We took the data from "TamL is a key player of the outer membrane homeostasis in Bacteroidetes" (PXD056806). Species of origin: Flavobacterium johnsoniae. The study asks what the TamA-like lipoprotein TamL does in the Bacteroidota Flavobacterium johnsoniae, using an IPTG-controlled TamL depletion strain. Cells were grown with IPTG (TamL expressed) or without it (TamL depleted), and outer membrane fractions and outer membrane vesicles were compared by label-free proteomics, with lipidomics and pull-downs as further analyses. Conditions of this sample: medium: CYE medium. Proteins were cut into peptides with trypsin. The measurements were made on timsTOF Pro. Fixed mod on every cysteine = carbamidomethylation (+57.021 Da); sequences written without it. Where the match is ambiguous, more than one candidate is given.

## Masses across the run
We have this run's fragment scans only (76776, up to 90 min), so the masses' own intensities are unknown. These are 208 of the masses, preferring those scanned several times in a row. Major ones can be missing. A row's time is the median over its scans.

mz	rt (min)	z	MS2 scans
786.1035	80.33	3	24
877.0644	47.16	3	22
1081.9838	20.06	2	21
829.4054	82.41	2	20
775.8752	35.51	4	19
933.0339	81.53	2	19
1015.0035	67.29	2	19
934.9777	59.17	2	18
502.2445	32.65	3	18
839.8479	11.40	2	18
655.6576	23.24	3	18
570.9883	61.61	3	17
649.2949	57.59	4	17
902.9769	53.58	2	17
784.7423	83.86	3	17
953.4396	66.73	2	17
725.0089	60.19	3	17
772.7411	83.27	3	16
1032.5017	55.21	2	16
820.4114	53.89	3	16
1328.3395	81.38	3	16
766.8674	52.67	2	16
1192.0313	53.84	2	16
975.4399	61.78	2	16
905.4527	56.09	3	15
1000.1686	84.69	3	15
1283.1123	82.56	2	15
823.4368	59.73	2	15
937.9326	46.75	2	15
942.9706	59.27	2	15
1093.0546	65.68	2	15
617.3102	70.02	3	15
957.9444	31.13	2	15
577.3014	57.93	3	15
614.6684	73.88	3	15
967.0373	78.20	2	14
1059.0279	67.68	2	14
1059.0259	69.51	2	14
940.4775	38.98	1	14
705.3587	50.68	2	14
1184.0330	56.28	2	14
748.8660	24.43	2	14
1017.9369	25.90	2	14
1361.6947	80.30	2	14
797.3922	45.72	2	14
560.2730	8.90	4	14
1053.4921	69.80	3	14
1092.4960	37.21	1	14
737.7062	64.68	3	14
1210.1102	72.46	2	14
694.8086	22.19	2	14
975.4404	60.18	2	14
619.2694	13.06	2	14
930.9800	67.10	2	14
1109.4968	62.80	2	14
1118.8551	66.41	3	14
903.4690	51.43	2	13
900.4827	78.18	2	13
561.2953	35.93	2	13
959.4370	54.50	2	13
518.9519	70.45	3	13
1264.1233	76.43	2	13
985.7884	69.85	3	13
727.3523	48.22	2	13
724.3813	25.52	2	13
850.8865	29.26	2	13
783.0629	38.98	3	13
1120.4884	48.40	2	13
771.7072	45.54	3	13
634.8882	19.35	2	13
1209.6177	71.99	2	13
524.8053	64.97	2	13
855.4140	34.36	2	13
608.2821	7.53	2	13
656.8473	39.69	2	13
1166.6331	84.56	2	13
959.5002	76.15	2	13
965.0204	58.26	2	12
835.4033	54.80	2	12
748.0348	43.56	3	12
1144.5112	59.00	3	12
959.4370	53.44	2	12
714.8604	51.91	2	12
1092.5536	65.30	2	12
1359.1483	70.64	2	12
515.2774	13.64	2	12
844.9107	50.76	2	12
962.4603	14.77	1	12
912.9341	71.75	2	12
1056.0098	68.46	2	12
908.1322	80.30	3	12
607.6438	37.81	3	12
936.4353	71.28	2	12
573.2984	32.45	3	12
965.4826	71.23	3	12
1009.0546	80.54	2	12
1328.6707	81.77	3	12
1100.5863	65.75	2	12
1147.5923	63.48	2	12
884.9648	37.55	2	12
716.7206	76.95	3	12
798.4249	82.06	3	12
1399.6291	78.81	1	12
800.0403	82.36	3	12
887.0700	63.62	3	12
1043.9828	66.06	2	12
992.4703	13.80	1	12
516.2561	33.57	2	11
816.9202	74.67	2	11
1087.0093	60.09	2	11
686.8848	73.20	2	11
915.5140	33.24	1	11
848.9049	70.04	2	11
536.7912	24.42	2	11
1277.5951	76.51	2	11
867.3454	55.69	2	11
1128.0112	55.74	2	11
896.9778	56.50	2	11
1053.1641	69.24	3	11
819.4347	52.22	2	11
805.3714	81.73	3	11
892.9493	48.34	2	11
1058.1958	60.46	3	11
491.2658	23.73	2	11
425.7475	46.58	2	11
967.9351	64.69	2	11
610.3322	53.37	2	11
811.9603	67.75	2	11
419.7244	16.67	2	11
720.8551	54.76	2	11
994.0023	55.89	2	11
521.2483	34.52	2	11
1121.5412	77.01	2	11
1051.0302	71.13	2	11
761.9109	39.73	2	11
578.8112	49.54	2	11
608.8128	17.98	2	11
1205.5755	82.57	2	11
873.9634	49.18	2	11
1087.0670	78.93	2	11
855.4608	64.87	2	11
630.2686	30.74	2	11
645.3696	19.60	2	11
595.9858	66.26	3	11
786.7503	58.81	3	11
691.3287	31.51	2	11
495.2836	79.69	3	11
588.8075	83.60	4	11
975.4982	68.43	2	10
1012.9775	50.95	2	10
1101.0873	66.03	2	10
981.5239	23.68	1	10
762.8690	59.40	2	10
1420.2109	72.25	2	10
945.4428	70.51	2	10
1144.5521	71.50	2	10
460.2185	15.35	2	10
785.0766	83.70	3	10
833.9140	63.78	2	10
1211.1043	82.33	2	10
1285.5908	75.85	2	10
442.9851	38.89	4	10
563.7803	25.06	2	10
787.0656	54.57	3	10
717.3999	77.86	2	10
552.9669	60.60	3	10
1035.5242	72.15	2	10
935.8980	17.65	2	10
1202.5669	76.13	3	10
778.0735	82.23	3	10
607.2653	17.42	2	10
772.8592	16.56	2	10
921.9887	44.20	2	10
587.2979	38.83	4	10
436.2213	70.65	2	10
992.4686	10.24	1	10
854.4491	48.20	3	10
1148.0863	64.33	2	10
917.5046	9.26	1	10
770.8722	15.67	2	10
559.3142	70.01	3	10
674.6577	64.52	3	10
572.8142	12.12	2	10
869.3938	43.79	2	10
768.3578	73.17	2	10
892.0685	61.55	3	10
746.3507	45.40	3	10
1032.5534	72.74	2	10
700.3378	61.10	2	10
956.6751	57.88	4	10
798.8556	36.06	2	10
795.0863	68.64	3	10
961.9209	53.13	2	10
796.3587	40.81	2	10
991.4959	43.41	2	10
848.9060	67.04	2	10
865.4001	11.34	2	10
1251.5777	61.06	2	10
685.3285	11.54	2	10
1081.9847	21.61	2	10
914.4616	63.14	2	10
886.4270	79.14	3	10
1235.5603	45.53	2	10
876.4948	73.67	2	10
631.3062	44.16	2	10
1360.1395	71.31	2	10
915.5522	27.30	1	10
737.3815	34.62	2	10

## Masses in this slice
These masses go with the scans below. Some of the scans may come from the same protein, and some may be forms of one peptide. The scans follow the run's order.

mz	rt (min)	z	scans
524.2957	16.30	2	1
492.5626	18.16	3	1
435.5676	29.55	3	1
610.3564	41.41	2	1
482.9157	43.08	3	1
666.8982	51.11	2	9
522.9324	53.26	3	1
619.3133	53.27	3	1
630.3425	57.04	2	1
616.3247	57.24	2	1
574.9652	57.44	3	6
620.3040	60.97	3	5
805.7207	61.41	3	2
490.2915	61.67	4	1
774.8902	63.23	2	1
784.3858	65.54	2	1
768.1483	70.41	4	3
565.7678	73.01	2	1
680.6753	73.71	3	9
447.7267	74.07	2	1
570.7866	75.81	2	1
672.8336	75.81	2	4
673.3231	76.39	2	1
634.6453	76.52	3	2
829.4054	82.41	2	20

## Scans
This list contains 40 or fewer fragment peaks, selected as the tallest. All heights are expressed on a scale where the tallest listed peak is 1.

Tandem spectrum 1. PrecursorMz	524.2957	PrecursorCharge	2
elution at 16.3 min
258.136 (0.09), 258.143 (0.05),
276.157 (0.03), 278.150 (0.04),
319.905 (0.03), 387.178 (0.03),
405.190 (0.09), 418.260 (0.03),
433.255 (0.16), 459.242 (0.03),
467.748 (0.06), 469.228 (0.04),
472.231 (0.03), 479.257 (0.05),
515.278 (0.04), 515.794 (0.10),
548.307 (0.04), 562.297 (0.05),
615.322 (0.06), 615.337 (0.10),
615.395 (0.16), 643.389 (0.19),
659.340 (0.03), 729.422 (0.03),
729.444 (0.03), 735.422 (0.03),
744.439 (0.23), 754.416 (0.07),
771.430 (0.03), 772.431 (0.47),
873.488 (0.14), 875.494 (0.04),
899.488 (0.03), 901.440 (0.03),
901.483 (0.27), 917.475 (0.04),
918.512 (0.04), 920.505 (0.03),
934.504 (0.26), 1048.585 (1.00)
Possible peptides: {"LYRPIEEK": 0.99}
Annotated peaks: 258.143 y2-H2O, 276.157 y2, 433.255 b3, 459.242 y7-NH3 2+, 467.748 y7 2+, 469.228 PIEE internal, 615.337 y5, 615.395 a5, 643.389 b5, 744.439 a6, 754.416 b6-H2O, 771.430 y6, 772.431 b6, 901.483 b7, 917.475 y7-NH3, 934.504 y7

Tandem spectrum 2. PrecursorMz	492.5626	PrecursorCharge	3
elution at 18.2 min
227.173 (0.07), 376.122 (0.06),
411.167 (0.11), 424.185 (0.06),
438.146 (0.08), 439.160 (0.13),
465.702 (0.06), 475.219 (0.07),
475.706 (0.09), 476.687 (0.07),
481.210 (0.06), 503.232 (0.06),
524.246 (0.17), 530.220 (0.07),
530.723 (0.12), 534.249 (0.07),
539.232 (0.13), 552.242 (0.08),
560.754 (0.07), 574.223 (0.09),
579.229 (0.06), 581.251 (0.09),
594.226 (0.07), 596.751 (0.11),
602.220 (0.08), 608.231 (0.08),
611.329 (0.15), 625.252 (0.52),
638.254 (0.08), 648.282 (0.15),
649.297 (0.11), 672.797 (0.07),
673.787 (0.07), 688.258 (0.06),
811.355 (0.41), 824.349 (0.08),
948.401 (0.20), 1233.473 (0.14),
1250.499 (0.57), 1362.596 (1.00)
Possible peptides: unassigned

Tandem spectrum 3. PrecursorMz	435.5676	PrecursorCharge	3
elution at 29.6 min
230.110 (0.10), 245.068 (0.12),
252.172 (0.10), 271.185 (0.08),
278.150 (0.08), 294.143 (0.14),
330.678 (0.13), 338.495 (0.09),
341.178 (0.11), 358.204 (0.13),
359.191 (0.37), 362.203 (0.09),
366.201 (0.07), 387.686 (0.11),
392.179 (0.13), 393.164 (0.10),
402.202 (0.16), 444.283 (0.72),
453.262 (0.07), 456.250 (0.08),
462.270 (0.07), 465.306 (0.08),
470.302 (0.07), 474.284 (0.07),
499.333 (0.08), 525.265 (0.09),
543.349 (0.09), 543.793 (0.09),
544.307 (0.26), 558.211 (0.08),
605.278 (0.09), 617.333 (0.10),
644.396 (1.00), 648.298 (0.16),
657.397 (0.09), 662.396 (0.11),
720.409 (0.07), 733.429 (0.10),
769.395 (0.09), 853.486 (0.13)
Possible peptides: {"AFGKDEISVKPN": 0.99}
Annotated peaks: 230.110 y2, 341.178 y3-NH3, 358.204 y3, 543.793 y10 2+, 544.307 y5, 617.333 y11 2+, 648.298 b6, 657.397 y6, 769.395 y7-NH3

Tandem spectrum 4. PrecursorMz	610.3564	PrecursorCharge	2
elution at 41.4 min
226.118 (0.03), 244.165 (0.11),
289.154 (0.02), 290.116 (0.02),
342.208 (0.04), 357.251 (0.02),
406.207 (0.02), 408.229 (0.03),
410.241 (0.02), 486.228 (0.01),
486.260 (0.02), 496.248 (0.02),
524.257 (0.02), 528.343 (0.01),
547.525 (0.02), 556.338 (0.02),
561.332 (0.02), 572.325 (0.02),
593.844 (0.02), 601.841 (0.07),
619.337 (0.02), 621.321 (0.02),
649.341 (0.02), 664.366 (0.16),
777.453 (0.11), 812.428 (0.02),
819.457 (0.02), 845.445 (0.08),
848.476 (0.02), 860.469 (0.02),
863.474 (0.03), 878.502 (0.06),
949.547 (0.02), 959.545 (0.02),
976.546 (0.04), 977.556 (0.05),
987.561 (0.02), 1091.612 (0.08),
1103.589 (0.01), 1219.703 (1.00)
Possible peptides: {"KNVTLGYSLPK": 0.99}
Annotated peaks: 226.118 b2-NH3, 244.165 y2, 342.208 b3, 357.251 y3, 556.338 b5, 601.841 precursor-NH3 2+, 664.366 y6, 777.453 y7, 845.445 b8-H2O, 863.474 b8, 878.502 y8, 959.545 y9-H2O, 976.546 b9, 977.556 y9, 1091.612 y10, 1219.703 precursor

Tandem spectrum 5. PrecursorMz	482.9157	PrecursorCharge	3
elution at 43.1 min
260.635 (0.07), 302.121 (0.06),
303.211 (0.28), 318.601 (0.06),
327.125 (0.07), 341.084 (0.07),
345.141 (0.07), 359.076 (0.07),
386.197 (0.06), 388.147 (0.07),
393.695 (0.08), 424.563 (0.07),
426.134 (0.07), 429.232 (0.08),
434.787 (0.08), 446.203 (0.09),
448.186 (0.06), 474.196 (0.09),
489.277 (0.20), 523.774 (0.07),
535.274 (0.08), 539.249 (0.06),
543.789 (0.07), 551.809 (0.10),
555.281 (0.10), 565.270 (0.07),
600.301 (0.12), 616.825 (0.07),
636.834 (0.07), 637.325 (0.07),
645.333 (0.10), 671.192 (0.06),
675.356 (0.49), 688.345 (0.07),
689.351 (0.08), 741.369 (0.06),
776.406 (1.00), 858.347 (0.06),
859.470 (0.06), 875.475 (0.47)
Possible peptides: {"ASGENLVTWADKR": 0.99}
Annotated peaks: 303.211 y2, 327.125 b4-H2O, 345.141 b4, 388.147 SGEN internal, 429.232 y7-H2O 2+, 474.196 TWAD internal, 489.277 y4, 551.809 y9 2+, 675.356 y5, 688.345 y12 2+, 776.406 y6, 875.475 y7

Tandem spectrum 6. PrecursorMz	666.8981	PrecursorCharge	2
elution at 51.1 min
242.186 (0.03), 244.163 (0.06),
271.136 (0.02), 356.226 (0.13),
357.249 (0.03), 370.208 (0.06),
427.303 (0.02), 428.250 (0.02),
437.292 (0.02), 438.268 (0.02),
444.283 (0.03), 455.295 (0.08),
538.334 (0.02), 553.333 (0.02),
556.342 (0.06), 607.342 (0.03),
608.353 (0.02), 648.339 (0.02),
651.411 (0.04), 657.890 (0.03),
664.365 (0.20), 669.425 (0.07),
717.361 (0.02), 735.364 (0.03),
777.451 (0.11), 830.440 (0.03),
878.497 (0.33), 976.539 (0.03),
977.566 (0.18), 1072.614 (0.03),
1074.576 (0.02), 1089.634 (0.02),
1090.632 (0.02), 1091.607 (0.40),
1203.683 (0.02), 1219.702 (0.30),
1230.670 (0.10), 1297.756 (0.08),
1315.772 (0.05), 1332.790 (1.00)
Against scan 4, this peptide measures about 113.08 Da heavier. The peaks in common include that scan's y2, y3, y6, y7, y8, y9 and y10. Shifted by that mass: scan 4's b3 to 455.295 (b4 here), b5 to 669.425 (b6 here), b8 to 976.539 (b9 here), b9 to 1089.634 (b10 here).
Possible peptides: {"LKNVTLGYSLPK": 0.99}
Annotated peaks: 242.186 b2, 244.163 y2, 356.226 b3, 357.249 y3, 427.303 a4, 428.250 NVTL internal, 437.292 b4-H2O, 438.268 b4-NH3, 444.283 y4, 455.295 b4, 538.334 b5-H2O, 556.342 b5, 607.342 y5, 651.411 b6-H2O, 657.890 precursor-H2O 2+, 664.365 y6, 669.425 b6, 777.451 y7, 878.497 y8, 976.539 b9, 977.566 y9, 1072.614 b10-NH3, 1074.576 y10-NH3, 1089.634 b10, 1090.632 b10 isotope, 1091.607 y10, 1219.702 y11, 1332.790 precursor

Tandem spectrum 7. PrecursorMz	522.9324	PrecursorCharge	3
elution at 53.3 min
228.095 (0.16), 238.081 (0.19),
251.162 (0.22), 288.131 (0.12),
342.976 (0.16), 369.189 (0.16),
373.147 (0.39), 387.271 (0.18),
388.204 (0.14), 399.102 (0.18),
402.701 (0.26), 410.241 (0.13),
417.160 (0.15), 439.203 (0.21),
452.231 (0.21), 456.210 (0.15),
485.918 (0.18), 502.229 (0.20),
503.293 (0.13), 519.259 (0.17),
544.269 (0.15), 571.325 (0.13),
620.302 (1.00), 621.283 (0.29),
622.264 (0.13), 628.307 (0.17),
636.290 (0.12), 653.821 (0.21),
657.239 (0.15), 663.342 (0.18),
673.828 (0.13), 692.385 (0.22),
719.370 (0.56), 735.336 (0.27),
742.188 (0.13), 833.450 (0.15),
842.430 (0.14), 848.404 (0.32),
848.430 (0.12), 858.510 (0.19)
Possible peptides: {"IYASGENLVTWADK": 0.90}
Annotated peaks: 373.147 WAD internal, 502.229 y4-NH3, 519.259 y4, 620.302 y5, 621.283 b6, 719.370 y6, 735.336 b7, 848.404 b8

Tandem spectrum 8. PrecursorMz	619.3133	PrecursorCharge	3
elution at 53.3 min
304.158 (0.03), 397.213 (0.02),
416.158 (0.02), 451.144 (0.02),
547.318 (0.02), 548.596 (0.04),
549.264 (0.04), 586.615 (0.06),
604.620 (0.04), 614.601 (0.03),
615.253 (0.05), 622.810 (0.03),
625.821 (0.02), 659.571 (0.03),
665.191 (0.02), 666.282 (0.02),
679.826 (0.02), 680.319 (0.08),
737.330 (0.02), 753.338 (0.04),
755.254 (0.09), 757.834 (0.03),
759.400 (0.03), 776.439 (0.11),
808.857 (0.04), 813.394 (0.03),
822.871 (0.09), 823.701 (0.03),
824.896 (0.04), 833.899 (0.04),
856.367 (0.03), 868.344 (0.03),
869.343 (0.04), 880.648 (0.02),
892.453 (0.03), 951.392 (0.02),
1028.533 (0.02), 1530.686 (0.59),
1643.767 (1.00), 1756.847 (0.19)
Possible peptides: {"VLLGDDSQHDPVLYER": 0.98}
Annotated peaks: 304.158 y2, 548.596 y14 3+, 679.826 y11 2+, 737.330 y12 2+, 759.400 y6-NH3, 776.439 y6, 813.394 y14-H2O 2+, 1028.533 y8, 1530.686 y13, 1643.767 y14, 1756.847 y15

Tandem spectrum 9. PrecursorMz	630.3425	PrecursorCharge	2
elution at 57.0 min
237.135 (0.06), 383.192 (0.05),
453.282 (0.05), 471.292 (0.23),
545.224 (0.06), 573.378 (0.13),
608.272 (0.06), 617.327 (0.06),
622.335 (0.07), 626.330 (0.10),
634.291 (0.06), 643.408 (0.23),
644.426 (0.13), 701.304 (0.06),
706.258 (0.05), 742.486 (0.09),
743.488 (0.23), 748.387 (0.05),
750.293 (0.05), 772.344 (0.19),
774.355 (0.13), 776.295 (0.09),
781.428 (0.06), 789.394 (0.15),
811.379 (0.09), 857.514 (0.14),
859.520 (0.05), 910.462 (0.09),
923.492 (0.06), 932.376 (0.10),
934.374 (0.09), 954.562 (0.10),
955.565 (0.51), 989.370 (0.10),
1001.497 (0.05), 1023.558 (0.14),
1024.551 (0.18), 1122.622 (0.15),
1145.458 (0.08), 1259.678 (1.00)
Possible peptides: {"HVLEFYPNLK": 0.99}
Annotated peaks: 237.135 b2, 453.282 y4-H2O, 471.292 y4, 617.327 y5-NH3, 626.330 b5, 781.428 y6, 789.394 b6, 910.462 y7, 1023.558 y8, 1122.622 y9, 1259.678 precursor

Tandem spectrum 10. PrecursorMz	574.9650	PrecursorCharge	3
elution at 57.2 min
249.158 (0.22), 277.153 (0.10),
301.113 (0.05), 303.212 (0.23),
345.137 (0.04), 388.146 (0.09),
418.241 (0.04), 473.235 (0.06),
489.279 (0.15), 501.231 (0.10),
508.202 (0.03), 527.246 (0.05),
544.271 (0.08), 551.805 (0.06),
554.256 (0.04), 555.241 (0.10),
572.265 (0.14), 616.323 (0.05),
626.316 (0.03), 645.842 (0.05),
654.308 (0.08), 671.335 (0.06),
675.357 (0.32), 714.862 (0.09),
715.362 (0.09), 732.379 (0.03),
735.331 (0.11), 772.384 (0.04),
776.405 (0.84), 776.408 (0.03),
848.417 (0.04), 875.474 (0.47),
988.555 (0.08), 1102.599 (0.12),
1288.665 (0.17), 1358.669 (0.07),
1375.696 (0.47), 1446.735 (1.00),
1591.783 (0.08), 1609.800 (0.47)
Compared with scan 7, this peptide measures about 156.10 Da heavier. Shared peaks include that scan's b7 and b8. Moved by the same mass: scan 7's y4 to 675.357 (y5 here), y5 to 776.405 (y6 here), y6 to 875.474 (y7 here).
Possible peptides: {"IYASGENLVTWADKR": 0.99}
Annotated peaks: 249.158 a2, 277.153 b2, 301.113 GEN internal, 303.212 y2, 388.146 SGEN internal, 418.241 y3, 489.279 y4, 551.805 y9 2+, 616.323 y10 2+, 675.357 y5, 714.862 y13-H2O 2+, 715.362 y13-NH3 2+, 735.331 b7, 776.405 y6, 848.417 b8, 875.474 y7, 988.555 y8, 1102.599 y9, 1288.665 y11, 1358.669 y12-NH3, 1375.696 y12, 1446.735 y13, 1591.783 y14-H2O, 1609.800 y14

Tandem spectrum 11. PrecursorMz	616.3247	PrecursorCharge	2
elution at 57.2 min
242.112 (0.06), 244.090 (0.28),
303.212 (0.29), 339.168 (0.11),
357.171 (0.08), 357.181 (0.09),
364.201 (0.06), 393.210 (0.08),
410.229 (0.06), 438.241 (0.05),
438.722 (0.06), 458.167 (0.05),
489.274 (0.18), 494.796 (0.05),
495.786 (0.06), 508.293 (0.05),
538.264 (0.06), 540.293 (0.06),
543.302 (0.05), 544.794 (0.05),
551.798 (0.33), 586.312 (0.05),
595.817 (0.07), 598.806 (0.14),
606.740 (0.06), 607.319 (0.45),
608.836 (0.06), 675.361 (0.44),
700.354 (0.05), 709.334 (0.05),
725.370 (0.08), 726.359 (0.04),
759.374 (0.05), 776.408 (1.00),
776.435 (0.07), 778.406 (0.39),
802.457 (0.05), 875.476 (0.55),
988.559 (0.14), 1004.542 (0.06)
Against scan 5, the neutral mass is about 215.09 Da lighter. Shared peaks include scan 5's y2, y4, y5, y6, y7 and y9 2+.
Possible peptides: {"ENLVTWADKR": 0.99}
Annotated peaks: 244.090 b2, 303.212 y2, 339.168 b3-H2O, 357.181 b3, 438.241 y7 2+, 489.274 y4, 551.798 y9 2+, 607.319 precursor-H2O 2+, 675.361 y5, 725.370 b6-H2O, 726.359 b6-NH3, 759.374 y6-NH3, 776.408 y6, 875.476 y7, 988.559 y8

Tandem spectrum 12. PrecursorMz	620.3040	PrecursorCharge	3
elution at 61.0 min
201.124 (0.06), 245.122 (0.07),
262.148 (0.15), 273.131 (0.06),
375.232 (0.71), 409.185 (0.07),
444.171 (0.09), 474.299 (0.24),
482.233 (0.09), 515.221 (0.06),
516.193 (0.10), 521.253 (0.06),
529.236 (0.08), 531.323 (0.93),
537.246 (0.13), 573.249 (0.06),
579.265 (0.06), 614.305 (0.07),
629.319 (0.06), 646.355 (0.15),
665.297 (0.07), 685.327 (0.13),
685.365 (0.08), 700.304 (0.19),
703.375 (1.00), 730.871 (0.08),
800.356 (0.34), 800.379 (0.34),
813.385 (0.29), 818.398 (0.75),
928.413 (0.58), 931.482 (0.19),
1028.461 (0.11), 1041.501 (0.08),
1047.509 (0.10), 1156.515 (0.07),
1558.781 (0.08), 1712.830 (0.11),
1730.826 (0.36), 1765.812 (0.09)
Possible peptides: {"GAGDVHYLDLDGDGVISR": 0.99}
Annotated peaks: 201.124 IS internal, 245.122 y2-NH3, 262.148 y2, 375.232 y3, 409.185 GDVH internal, 474.299 y4, 515.221 DVHY internal, 521.253 b10 2+, 529.236 HYLD internal, 531.323 y5, 537.246 b6, 614.305 precursor-H2O 3+, 629.319 y6-NH3, 646.355 y6, 685.365 y7-H2O, 700.304 b7, 703.375 y7, 800.379 y8-H2O, 813.385 b8, 818.398 y8, 928.413 b9, 931.482 y9, 1041.501 b10, 1156.515 b11, 1558.781 y14, 1712.830 y16-H2O, 1730.826 y16

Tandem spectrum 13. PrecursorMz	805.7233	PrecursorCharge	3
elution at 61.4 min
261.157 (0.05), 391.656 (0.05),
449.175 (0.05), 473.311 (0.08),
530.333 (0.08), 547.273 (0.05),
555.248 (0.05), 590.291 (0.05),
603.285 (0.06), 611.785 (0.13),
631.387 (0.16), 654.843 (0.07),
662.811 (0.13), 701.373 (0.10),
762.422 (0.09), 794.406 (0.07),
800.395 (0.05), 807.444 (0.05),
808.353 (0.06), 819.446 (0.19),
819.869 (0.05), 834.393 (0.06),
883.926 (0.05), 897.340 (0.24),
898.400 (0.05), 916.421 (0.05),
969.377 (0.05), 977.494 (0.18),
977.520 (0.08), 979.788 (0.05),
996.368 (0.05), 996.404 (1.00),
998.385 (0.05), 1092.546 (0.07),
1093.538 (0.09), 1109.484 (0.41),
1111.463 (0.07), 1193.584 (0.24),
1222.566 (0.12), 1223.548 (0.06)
Possible peptides: {"HTNANEDDVLITDGTGMTGVINK": 0.99}
Annotated peaks: 261.157 y2, 391.656 b7 2+, 449.175 b8 2+, 473.311 y4, 530.333 y5, 555.248 b10 2+, 603.285 b11-NH3 2+, 611.785 b11 2+, 631.387 y6, 701.373 y14-H2O 2+, 762.422 y7, 819.446 y8, 897.340 b8, 977.520 y10, 996.404 b9, 1092.546 y11, 1109.484 b10, 1193.584 y12, 1222.566 b11

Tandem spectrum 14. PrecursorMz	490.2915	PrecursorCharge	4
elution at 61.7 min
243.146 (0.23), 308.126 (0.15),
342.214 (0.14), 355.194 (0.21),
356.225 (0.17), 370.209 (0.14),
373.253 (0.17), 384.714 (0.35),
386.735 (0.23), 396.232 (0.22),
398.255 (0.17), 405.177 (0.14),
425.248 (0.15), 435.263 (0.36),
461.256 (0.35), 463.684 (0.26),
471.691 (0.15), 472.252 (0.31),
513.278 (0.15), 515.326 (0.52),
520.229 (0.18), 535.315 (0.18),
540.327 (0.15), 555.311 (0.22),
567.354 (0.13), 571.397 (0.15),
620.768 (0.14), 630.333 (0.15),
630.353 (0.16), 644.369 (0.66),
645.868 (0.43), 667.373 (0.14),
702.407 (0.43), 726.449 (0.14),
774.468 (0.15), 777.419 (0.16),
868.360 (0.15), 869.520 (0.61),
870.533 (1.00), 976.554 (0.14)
Compared with scan 6, the neutral mass is about 625.36 Da heavier. Shared peaks include that scan's b3 and b9. Shifted by that mass: that scan's y2 to 869.520 (y7 here).
Possible peptides: {"LKNVTLGYSLPKELVQR": 0.99}
Annotated peaks: 342.214 KNV internal, 355.194 PKE internal, 356.225 b3, 386.735 y6 2+, 435.263 y7 2+, 515.326 y4, 535.315 y9 2+, 644.369 y5, 726.449 b7, 869.520 y7, 976.554 b9

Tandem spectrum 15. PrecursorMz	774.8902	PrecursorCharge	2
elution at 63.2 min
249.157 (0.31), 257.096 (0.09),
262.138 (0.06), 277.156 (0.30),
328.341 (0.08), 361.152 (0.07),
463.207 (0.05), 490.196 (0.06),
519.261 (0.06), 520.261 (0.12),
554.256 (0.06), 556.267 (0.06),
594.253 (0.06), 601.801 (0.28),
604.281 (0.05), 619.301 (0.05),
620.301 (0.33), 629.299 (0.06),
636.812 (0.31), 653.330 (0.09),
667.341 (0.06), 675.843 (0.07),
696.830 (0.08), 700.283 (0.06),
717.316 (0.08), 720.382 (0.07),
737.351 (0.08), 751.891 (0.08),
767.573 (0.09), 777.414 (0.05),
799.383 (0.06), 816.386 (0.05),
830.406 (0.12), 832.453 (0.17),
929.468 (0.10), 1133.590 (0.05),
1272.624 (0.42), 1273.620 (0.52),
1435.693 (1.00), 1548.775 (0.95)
Relative to scan 7, the neutral mass is about 18.01 Da lighter. Recurring here: scan 7's y4 and y5. Shifted by that mass: scan 7's b7 to 717.316, b8 to 830.406.
Possible peptides: {"IYAS[Dehydrated]GENLVTWADK": 0.50, "IYASGE[Dehydrated]NLVTWADK": 0.35}
The site of the modification is ambiguous.
Annotated peaks, assuming the first: 249.157 a2, 262.138 y2, 277.156 b2, 361.152 YAS[Dehydrated]G internal, 519.261 y4, 620.301 y5, 636.812 y12 2+, 700.283 b7-NH3, 717.316 b7, 830.406 b8, 832.453 y7, 929.468 b9, 1272.624 y12, 1273.620 y12 isotope, 1435.693 y13

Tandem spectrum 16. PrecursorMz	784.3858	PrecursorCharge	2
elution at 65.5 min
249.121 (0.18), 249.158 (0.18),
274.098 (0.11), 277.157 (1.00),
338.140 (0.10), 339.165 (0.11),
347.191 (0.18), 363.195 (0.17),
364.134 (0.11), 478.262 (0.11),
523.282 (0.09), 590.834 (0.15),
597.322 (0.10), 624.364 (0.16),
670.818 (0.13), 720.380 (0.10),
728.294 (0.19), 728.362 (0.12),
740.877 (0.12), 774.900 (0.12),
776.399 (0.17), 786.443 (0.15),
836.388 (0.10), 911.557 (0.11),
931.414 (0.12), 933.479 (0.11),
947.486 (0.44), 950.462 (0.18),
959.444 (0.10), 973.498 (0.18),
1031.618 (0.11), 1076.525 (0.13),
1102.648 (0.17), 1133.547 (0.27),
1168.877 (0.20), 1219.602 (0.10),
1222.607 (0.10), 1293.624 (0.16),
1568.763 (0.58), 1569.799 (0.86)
Compared with scan 10, this peptide measures about 155.12 Da lighter. The peaks in common include scan 10's b2. Shifted by that mass: scan 10's y9 to 947.486 (y8 here), y11 to 1133.547 (y10 here).
Possible peptides: {"IYASGEN[Deamidated]LVTWADK": 0.65}
Annotated peaks: 249.158 a2, 277.157 b2, 947.486 y8, 1076.525 y9, 1133.547 y10

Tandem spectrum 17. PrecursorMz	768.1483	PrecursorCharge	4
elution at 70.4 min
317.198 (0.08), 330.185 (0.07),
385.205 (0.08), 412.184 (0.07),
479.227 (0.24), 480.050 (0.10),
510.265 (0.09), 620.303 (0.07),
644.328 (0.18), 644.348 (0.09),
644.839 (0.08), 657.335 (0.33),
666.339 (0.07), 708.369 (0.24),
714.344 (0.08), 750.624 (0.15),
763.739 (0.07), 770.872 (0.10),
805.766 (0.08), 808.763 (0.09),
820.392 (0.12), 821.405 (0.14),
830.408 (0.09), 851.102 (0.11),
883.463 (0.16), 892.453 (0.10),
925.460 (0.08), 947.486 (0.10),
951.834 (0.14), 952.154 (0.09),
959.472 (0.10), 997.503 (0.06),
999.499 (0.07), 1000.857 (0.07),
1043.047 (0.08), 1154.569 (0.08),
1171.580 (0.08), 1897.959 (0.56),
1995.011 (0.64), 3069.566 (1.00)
Possible peptides: {"AFGKDEISVKPN[Deamidated]GVLDNLTLHYPNEAAR": 0.65, "AFGKDEISVKPNGVLDN[Deamidated]LTLHYPNEAAR": 0.20}
The site of the modification is ambiguous.
Annotated peaks, assuming the first: 317.198 y3, 412.184 PNEA internal, 479.227 y8 2+, 644.328 b12 2+, 657.335 y6, 708.369 y19 3+, 820.392 y7, 830.408 b8-H2O, 851.102 y23 3+, 883.463 y16-NH3 2+, 947.486 b9, 1154.569 y10-NH3, 1171.580 y10, 1897.959 y17, 1995.011 y18, 3069.566 precursor

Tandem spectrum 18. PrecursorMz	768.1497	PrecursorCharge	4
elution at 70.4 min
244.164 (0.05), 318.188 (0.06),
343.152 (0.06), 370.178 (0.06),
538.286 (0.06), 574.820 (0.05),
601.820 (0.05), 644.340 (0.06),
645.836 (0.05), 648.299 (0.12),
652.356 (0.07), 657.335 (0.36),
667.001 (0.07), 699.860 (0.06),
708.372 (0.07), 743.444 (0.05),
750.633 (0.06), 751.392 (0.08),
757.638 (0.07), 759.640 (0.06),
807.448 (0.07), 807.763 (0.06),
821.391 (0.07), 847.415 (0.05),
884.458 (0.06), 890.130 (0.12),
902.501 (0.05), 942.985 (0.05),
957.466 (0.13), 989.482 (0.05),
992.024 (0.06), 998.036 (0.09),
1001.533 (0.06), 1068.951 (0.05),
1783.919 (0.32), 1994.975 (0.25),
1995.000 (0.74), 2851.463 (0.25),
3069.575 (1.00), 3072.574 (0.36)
Possible peptides: {"AFGKDEISVKPN[Deamidated]GVLDNLTLHYPNEAAR": 0.85}
Annotated peaks: 538.286 b10 2+, 644.340 b12 2+, 648.299 b6, 657.335 y6, 699.860 y12 2+, 708.372 y19 3+, 884.458 b17-H2O 2+, 957.466 y8, 989.482 y18-NH3 2+, 992.024 b19-NH3 2+, 1995.000 y18, 2851.463 y26, 3069.575 precursor

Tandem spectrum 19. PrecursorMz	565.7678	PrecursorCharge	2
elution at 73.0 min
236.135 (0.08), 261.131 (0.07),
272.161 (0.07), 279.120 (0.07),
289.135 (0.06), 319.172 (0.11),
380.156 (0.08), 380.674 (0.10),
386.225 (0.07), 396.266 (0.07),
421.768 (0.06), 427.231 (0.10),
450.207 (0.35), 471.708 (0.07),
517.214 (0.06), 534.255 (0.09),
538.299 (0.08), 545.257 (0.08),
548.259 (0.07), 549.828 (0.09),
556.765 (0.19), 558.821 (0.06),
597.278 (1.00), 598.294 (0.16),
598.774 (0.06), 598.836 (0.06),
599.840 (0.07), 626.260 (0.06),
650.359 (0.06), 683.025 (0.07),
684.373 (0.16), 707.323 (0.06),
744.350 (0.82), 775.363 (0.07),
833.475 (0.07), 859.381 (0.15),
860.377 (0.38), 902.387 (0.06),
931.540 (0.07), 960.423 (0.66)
Possible peptides: {"GITDFFMSGR": 0.99}
Annotated peaks: 272.161 b3, 319.172 y3, 450.207 y4, 471.708 y8-H2O 2+, 534.255 b5, 556.765 precursor-H2O 2+, 597.278 y5, 744.350 y6, 859.381 y7, 960.423 y8

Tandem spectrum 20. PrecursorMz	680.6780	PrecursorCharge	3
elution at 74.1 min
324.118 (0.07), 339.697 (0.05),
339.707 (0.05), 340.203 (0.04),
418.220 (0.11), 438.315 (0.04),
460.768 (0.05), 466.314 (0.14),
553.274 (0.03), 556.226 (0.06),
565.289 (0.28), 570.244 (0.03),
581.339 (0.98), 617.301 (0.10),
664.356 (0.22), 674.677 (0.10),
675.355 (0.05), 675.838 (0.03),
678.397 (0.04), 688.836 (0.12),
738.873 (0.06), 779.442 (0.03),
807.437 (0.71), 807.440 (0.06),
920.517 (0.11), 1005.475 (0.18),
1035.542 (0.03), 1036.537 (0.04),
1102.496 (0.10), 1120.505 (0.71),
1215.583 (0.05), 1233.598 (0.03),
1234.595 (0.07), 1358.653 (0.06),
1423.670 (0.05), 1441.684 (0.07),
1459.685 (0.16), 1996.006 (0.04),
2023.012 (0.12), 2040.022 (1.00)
Possible peptides: {"RLPVDPEIDET[Dehydrated]EVFWGR": 0.45, "RLPVDPEIDE[Dehydrated]TEVFWGR": 0.20, "RLPVDPEIDETE[Dehydrated]VFWGR": 0.20}
The site of the modification is ambiguous.
Annotated peaks, assuming the first: 339.697 b6 2+, 418.220 y3, 438.315 a4, 460.768 b8 2+, 466.314 b4, 565.289 y4, 581.339 b5, 617.301 y10 2+, 664.356 y5, 674.677 precursor-H2O 3+, 678.397 b6, 688.836 b12 2+, 779.442 a7, 807.437 b7, 920.517 b8, 1005.475 y8, 1035.542 b9, 1036.537 b9 isotope, 1102.496 y9-H2O, 1120.505 y9, 1215.583 y10-H2O, 1233.598 y10, 1358.653 b12-H2O, 1441.684 y12-H2O, 1459.685 y12, 2040.022 precursor

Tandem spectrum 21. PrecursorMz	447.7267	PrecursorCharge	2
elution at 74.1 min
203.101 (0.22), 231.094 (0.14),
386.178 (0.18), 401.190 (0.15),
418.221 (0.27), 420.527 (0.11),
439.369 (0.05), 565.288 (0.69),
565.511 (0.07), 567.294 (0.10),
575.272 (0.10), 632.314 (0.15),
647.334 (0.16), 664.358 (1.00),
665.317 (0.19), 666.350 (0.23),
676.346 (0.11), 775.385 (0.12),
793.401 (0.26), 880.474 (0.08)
Possible peptides: {"TEVFWGR": 0.99}
Annotated peaks: 203.101 a2, 401.190 y3-NH3, 418.221 y3, 565.288 y4, 647.334 y5-NH3, 664.358 y5, 775.385 y6-H2O, 793.401 y6

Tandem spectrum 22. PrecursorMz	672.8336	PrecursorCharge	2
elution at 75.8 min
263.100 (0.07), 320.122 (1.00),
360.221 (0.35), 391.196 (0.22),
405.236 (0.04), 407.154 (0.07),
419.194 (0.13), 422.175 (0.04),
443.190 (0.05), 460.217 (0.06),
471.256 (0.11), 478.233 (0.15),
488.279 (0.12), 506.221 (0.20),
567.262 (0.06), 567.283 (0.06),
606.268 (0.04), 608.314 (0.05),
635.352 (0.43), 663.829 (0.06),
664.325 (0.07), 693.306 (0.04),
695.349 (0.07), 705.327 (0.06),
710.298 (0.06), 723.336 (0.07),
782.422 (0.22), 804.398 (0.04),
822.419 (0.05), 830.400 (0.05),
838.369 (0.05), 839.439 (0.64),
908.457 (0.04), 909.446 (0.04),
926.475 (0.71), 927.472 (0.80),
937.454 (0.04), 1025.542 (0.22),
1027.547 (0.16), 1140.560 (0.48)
Possible peptides: {"GFDVSGFFQGVGK": 0.99}
Annotated peaks: 263.100 FD internal, 320.122 b3, 360.221 y4, 391.196 a4, 419.194 b4, 471.256 y5-NH3, 488.279 y5, 506.221 b5, 635.352 y6, 663.829 precursor-H2O 2+, 664.325 precursor-NH3 2+, 782.422 y7, 822.419 y8-NH3, 839.439 y8, 908.457 y9-H2O, 909.446 y9-NH3, 926.475 y9, 927.472 y9 isotope, 1025.542 y10, 1140.560 y11

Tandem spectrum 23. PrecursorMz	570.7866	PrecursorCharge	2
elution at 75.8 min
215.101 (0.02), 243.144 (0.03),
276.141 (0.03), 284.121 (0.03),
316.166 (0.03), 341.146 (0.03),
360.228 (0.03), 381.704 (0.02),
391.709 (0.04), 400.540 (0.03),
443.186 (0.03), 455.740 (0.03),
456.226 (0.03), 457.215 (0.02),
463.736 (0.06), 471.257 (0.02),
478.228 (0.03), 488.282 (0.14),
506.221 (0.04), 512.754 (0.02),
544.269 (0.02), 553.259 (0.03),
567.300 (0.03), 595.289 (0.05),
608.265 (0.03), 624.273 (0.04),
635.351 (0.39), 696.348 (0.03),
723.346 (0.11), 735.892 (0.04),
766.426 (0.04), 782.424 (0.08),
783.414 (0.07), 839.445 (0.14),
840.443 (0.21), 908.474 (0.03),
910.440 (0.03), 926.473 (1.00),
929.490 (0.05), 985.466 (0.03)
Relative to scan 22, the neutral mass is about 204.09 Da lighter. Recurring here: that scan's y4, y5, y6, y7, y8 and y9. Shifted by that mass: that scan's b4 to 215.101 (b2 here).
Possible peptides: {"DVSGFFQGVGK": 0.99}
Annotated peaks: 215.101 b2, 284.121 b3-H2O, 341.146 b4-H2O, 360.228 y4, 391.709 y7 2+, 463.736 y9 2+, 471.257 y5-NH3, 478.228 a5, 488.282 y5, 506.221 b5, 635.351 y6, 782.424 y7, 839.445 y8, 908.474 y9-H2O, 926.473 y9

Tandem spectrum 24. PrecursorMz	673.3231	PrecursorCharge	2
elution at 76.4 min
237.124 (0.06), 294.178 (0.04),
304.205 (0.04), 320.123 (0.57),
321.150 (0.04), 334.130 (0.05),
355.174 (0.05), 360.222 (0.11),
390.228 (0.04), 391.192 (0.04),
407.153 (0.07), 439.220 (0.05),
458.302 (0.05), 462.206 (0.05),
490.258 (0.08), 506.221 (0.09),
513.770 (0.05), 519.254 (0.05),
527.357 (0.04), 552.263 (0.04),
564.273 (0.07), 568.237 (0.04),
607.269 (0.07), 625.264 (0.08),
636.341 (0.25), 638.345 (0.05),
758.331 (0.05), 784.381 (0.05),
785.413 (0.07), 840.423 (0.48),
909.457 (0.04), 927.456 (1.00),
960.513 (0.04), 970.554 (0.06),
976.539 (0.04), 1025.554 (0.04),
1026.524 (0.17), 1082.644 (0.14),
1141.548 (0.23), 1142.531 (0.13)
Relative to scan 22, this peptide measures about 0.98 Da heavier. Recurring here: that scan's b3, b5 and y4. Shifted by that mass: scan 22's y6 to 636.341, y8 to 840.423, y9 to 927.456, y10 to 1026.524, y11 to 1141.548.
Possible peptides: {"GFDVSGFFQ[Deamidated]GVGK": 0.98}
Annotated peaks: 320.123 b3, 360.222 y4, 506.221 b5, 513.770 y10 2+, 636.341 y6, 840.423 y8, 909.457 y9-H2O, 927.456 y9, 1026.524 y10, 1141.548 y11

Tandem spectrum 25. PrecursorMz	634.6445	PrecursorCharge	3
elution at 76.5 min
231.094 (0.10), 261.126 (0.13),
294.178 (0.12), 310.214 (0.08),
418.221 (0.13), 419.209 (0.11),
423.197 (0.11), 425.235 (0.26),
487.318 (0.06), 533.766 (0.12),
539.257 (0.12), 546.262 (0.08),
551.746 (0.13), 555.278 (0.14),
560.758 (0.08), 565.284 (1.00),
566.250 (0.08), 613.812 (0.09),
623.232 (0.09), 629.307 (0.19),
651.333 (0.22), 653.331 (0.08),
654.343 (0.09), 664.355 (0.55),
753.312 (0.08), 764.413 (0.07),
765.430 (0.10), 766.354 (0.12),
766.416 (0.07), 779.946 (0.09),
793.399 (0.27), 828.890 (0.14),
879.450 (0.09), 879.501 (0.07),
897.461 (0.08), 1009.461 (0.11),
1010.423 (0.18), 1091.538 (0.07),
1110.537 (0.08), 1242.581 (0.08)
Compared with scan 21, this peptide measures about 1007.47 Da heavier. Recurring here: that scan's y3, y4, y5 and y6.
Possible peptides: {"LPVDPEIDETEVFWGR": 0.99}
Annotated peaks: 310.214 b3, 418.221 y3, 425.235 b4, 560.758 y9-H2O 2+, 565.284 y4, 651.333 b6, 664.355 y5, 764.413 b7, 793.399 y6, 879.450 b8, 1091.538 b10-H2O

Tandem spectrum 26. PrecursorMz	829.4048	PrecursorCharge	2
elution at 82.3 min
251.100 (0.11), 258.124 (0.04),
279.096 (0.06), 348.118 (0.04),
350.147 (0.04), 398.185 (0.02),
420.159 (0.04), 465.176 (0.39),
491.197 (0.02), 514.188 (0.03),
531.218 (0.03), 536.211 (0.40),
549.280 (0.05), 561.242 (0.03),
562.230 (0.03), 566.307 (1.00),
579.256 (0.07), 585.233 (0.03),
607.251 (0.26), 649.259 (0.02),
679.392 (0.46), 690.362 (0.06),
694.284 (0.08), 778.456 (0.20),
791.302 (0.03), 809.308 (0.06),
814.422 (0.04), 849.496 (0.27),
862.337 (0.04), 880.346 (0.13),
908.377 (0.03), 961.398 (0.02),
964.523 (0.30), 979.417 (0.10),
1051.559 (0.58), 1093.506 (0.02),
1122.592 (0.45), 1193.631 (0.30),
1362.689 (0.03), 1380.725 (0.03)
Possible peptides: {"DYWAASDAVLPFFR": 0.99}
Annotated peaks: 251.100 a2, 258.124 WA internal, 279.096 b2, 350.147 YW internal, 465.176 b3, 536.211 b4, 549.280 y4-NH3, 566.307 y4, 579.256 a5, 607.251 b5, 679.392 y5, 690.362 y12 2+, 694.284 b6, 778.456 y6, 791.302 b7-H2O, 809.308 b7, 849.496 y7, 862.337 b8-H2O, 880.346 b8, 961.398 b9-H2O, 964.523 y8, 979.417 b9, 1051.559 y9, 1122.592 y10, 1193.631 y11, 1362.689 y12-NH3

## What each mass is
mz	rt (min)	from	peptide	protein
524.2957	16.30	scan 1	LYRPIEEK	Aminotransferase, class V (A5FG50)
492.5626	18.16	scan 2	unlabelled	-
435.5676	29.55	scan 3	AFGKDEISVKPN	fabZ
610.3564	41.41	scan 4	KNVTLGYSLPK	SusC-like TonB-dependent receptor (A5FAF5)
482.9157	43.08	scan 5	ASGENLVTWADKR	SusC-like TonB-dependent receptor (A5FAF5)
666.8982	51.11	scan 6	LKNVTLGYSLPK	SusC-like TonB-dependent receptor (A5FAF5)
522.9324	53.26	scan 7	IYASGENLVTWADK	SusC-like TonB-dependent receptor (A5FAF5)
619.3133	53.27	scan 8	VLLGDDSQHDPVLYER	Phosphatidate phosphatase APP1 catalytic domain-containing protein (A5FIS0)
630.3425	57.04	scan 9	HVLEFYPNLK	Phosphatidate phosphatase APP1 catalytic domain-containing protein (A5FIS0)
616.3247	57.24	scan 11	ENLVTWADKR	SusC-like TonB-dependent receptor (A5FAF5)
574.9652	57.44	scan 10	IYASGENLVTWADKR	SusC-like TonB-dependent receptor (A5FAF5)
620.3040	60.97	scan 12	GAGDVHYLDLDGDGVISR	SusC-like TonB-dependent receptor (A5FAF5)
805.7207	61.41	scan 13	HTNANEDDVLITDGTGMTGVINK	Aminotransferase, class V (A5FG50)
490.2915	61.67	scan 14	LKNVTLGYSLPKELVQR	SusC-like TonB-dependent receptor (A5FAF5)
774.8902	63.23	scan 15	IYAS[Dehydrated]GENLVTWADK (site uncertain)	SusC-like TonB-dependent receptor (A5FAF5)
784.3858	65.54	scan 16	IYASGEN[Deamidated]LVTWADK (uncertain)	SusC-like TonB-dependent receptor (A5FAF5), if the peptide is right
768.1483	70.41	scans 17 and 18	AFGKDEISVKPN[Deamidated]GVLDNLTLHYPNEAAR	fabZ
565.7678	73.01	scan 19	GITDFFMSGR	Phosphatidate phosphatase APP1 catalytic domain-containing protein (A5FIS0)
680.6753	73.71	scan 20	RLPVDPEIDET[Dehydrated]EVFWGR (site uncertain)	SusC-like TonB-dependent receptor (A5FAF5)
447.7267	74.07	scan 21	TEVFWGR	SusC-like TonB-dependent receptor (A5FAF5)
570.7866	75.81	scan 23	DVSGFFQGVGK	SusC-like TonB-dependent receptor (A5FAF5)
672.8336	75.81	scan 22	GFDVSGFFQGVGK	SusC-like TonB-dependent receptor (A5FAF5)
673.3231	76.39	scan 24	GFDVSGFFQ[Deamidated]GVGK	SusC-like TonB-dependent receptor (A5FAF5)
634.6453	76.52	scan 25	LPVDPEIDETEVFWGR	SusC-like TonB-dependent receptor (A5FAF5)
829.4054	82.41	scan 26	DYWAASDAVLPFFR	SusC-like TonB-dependent receptor (A5FAF5)

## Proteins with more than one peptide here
- Scans 1 and 13: 2 peptides of Aminotransferase, class V (Fjoh_2795, A5FG50). These scans cover residues 48-55 and 92-114 of its 495 residues.
- Scans 3 and 18: 2 peptides of Multifunctional fusion protein (fabZ, A5FFU1). These scans cover residues 235-262 of its 465 residues. Scan 17 may belong here too.
- Scans 4, 5, 6, 7, 10, 11, 12, 14, 15, 20, 21, 22, 23, 24, 25 and 26: 14 peptides of SusC-like TonB-dependent receptor (Fjoh_4814, A5FAF5). These scans cover residues 889-906, 939-951, 953-966, 1025-1041 and 1049-1079 of its 1095 residues. Scan 16 may belong here too.
- Scans 8, 9 and 19: 3 peptides of Phosphatidate phosphatase APP1 catalytic domain-containing protein (Fjoh_1861, A5FIS0). These scans cover residues 214-223, 235-244 and 246-261 of its 320 residues.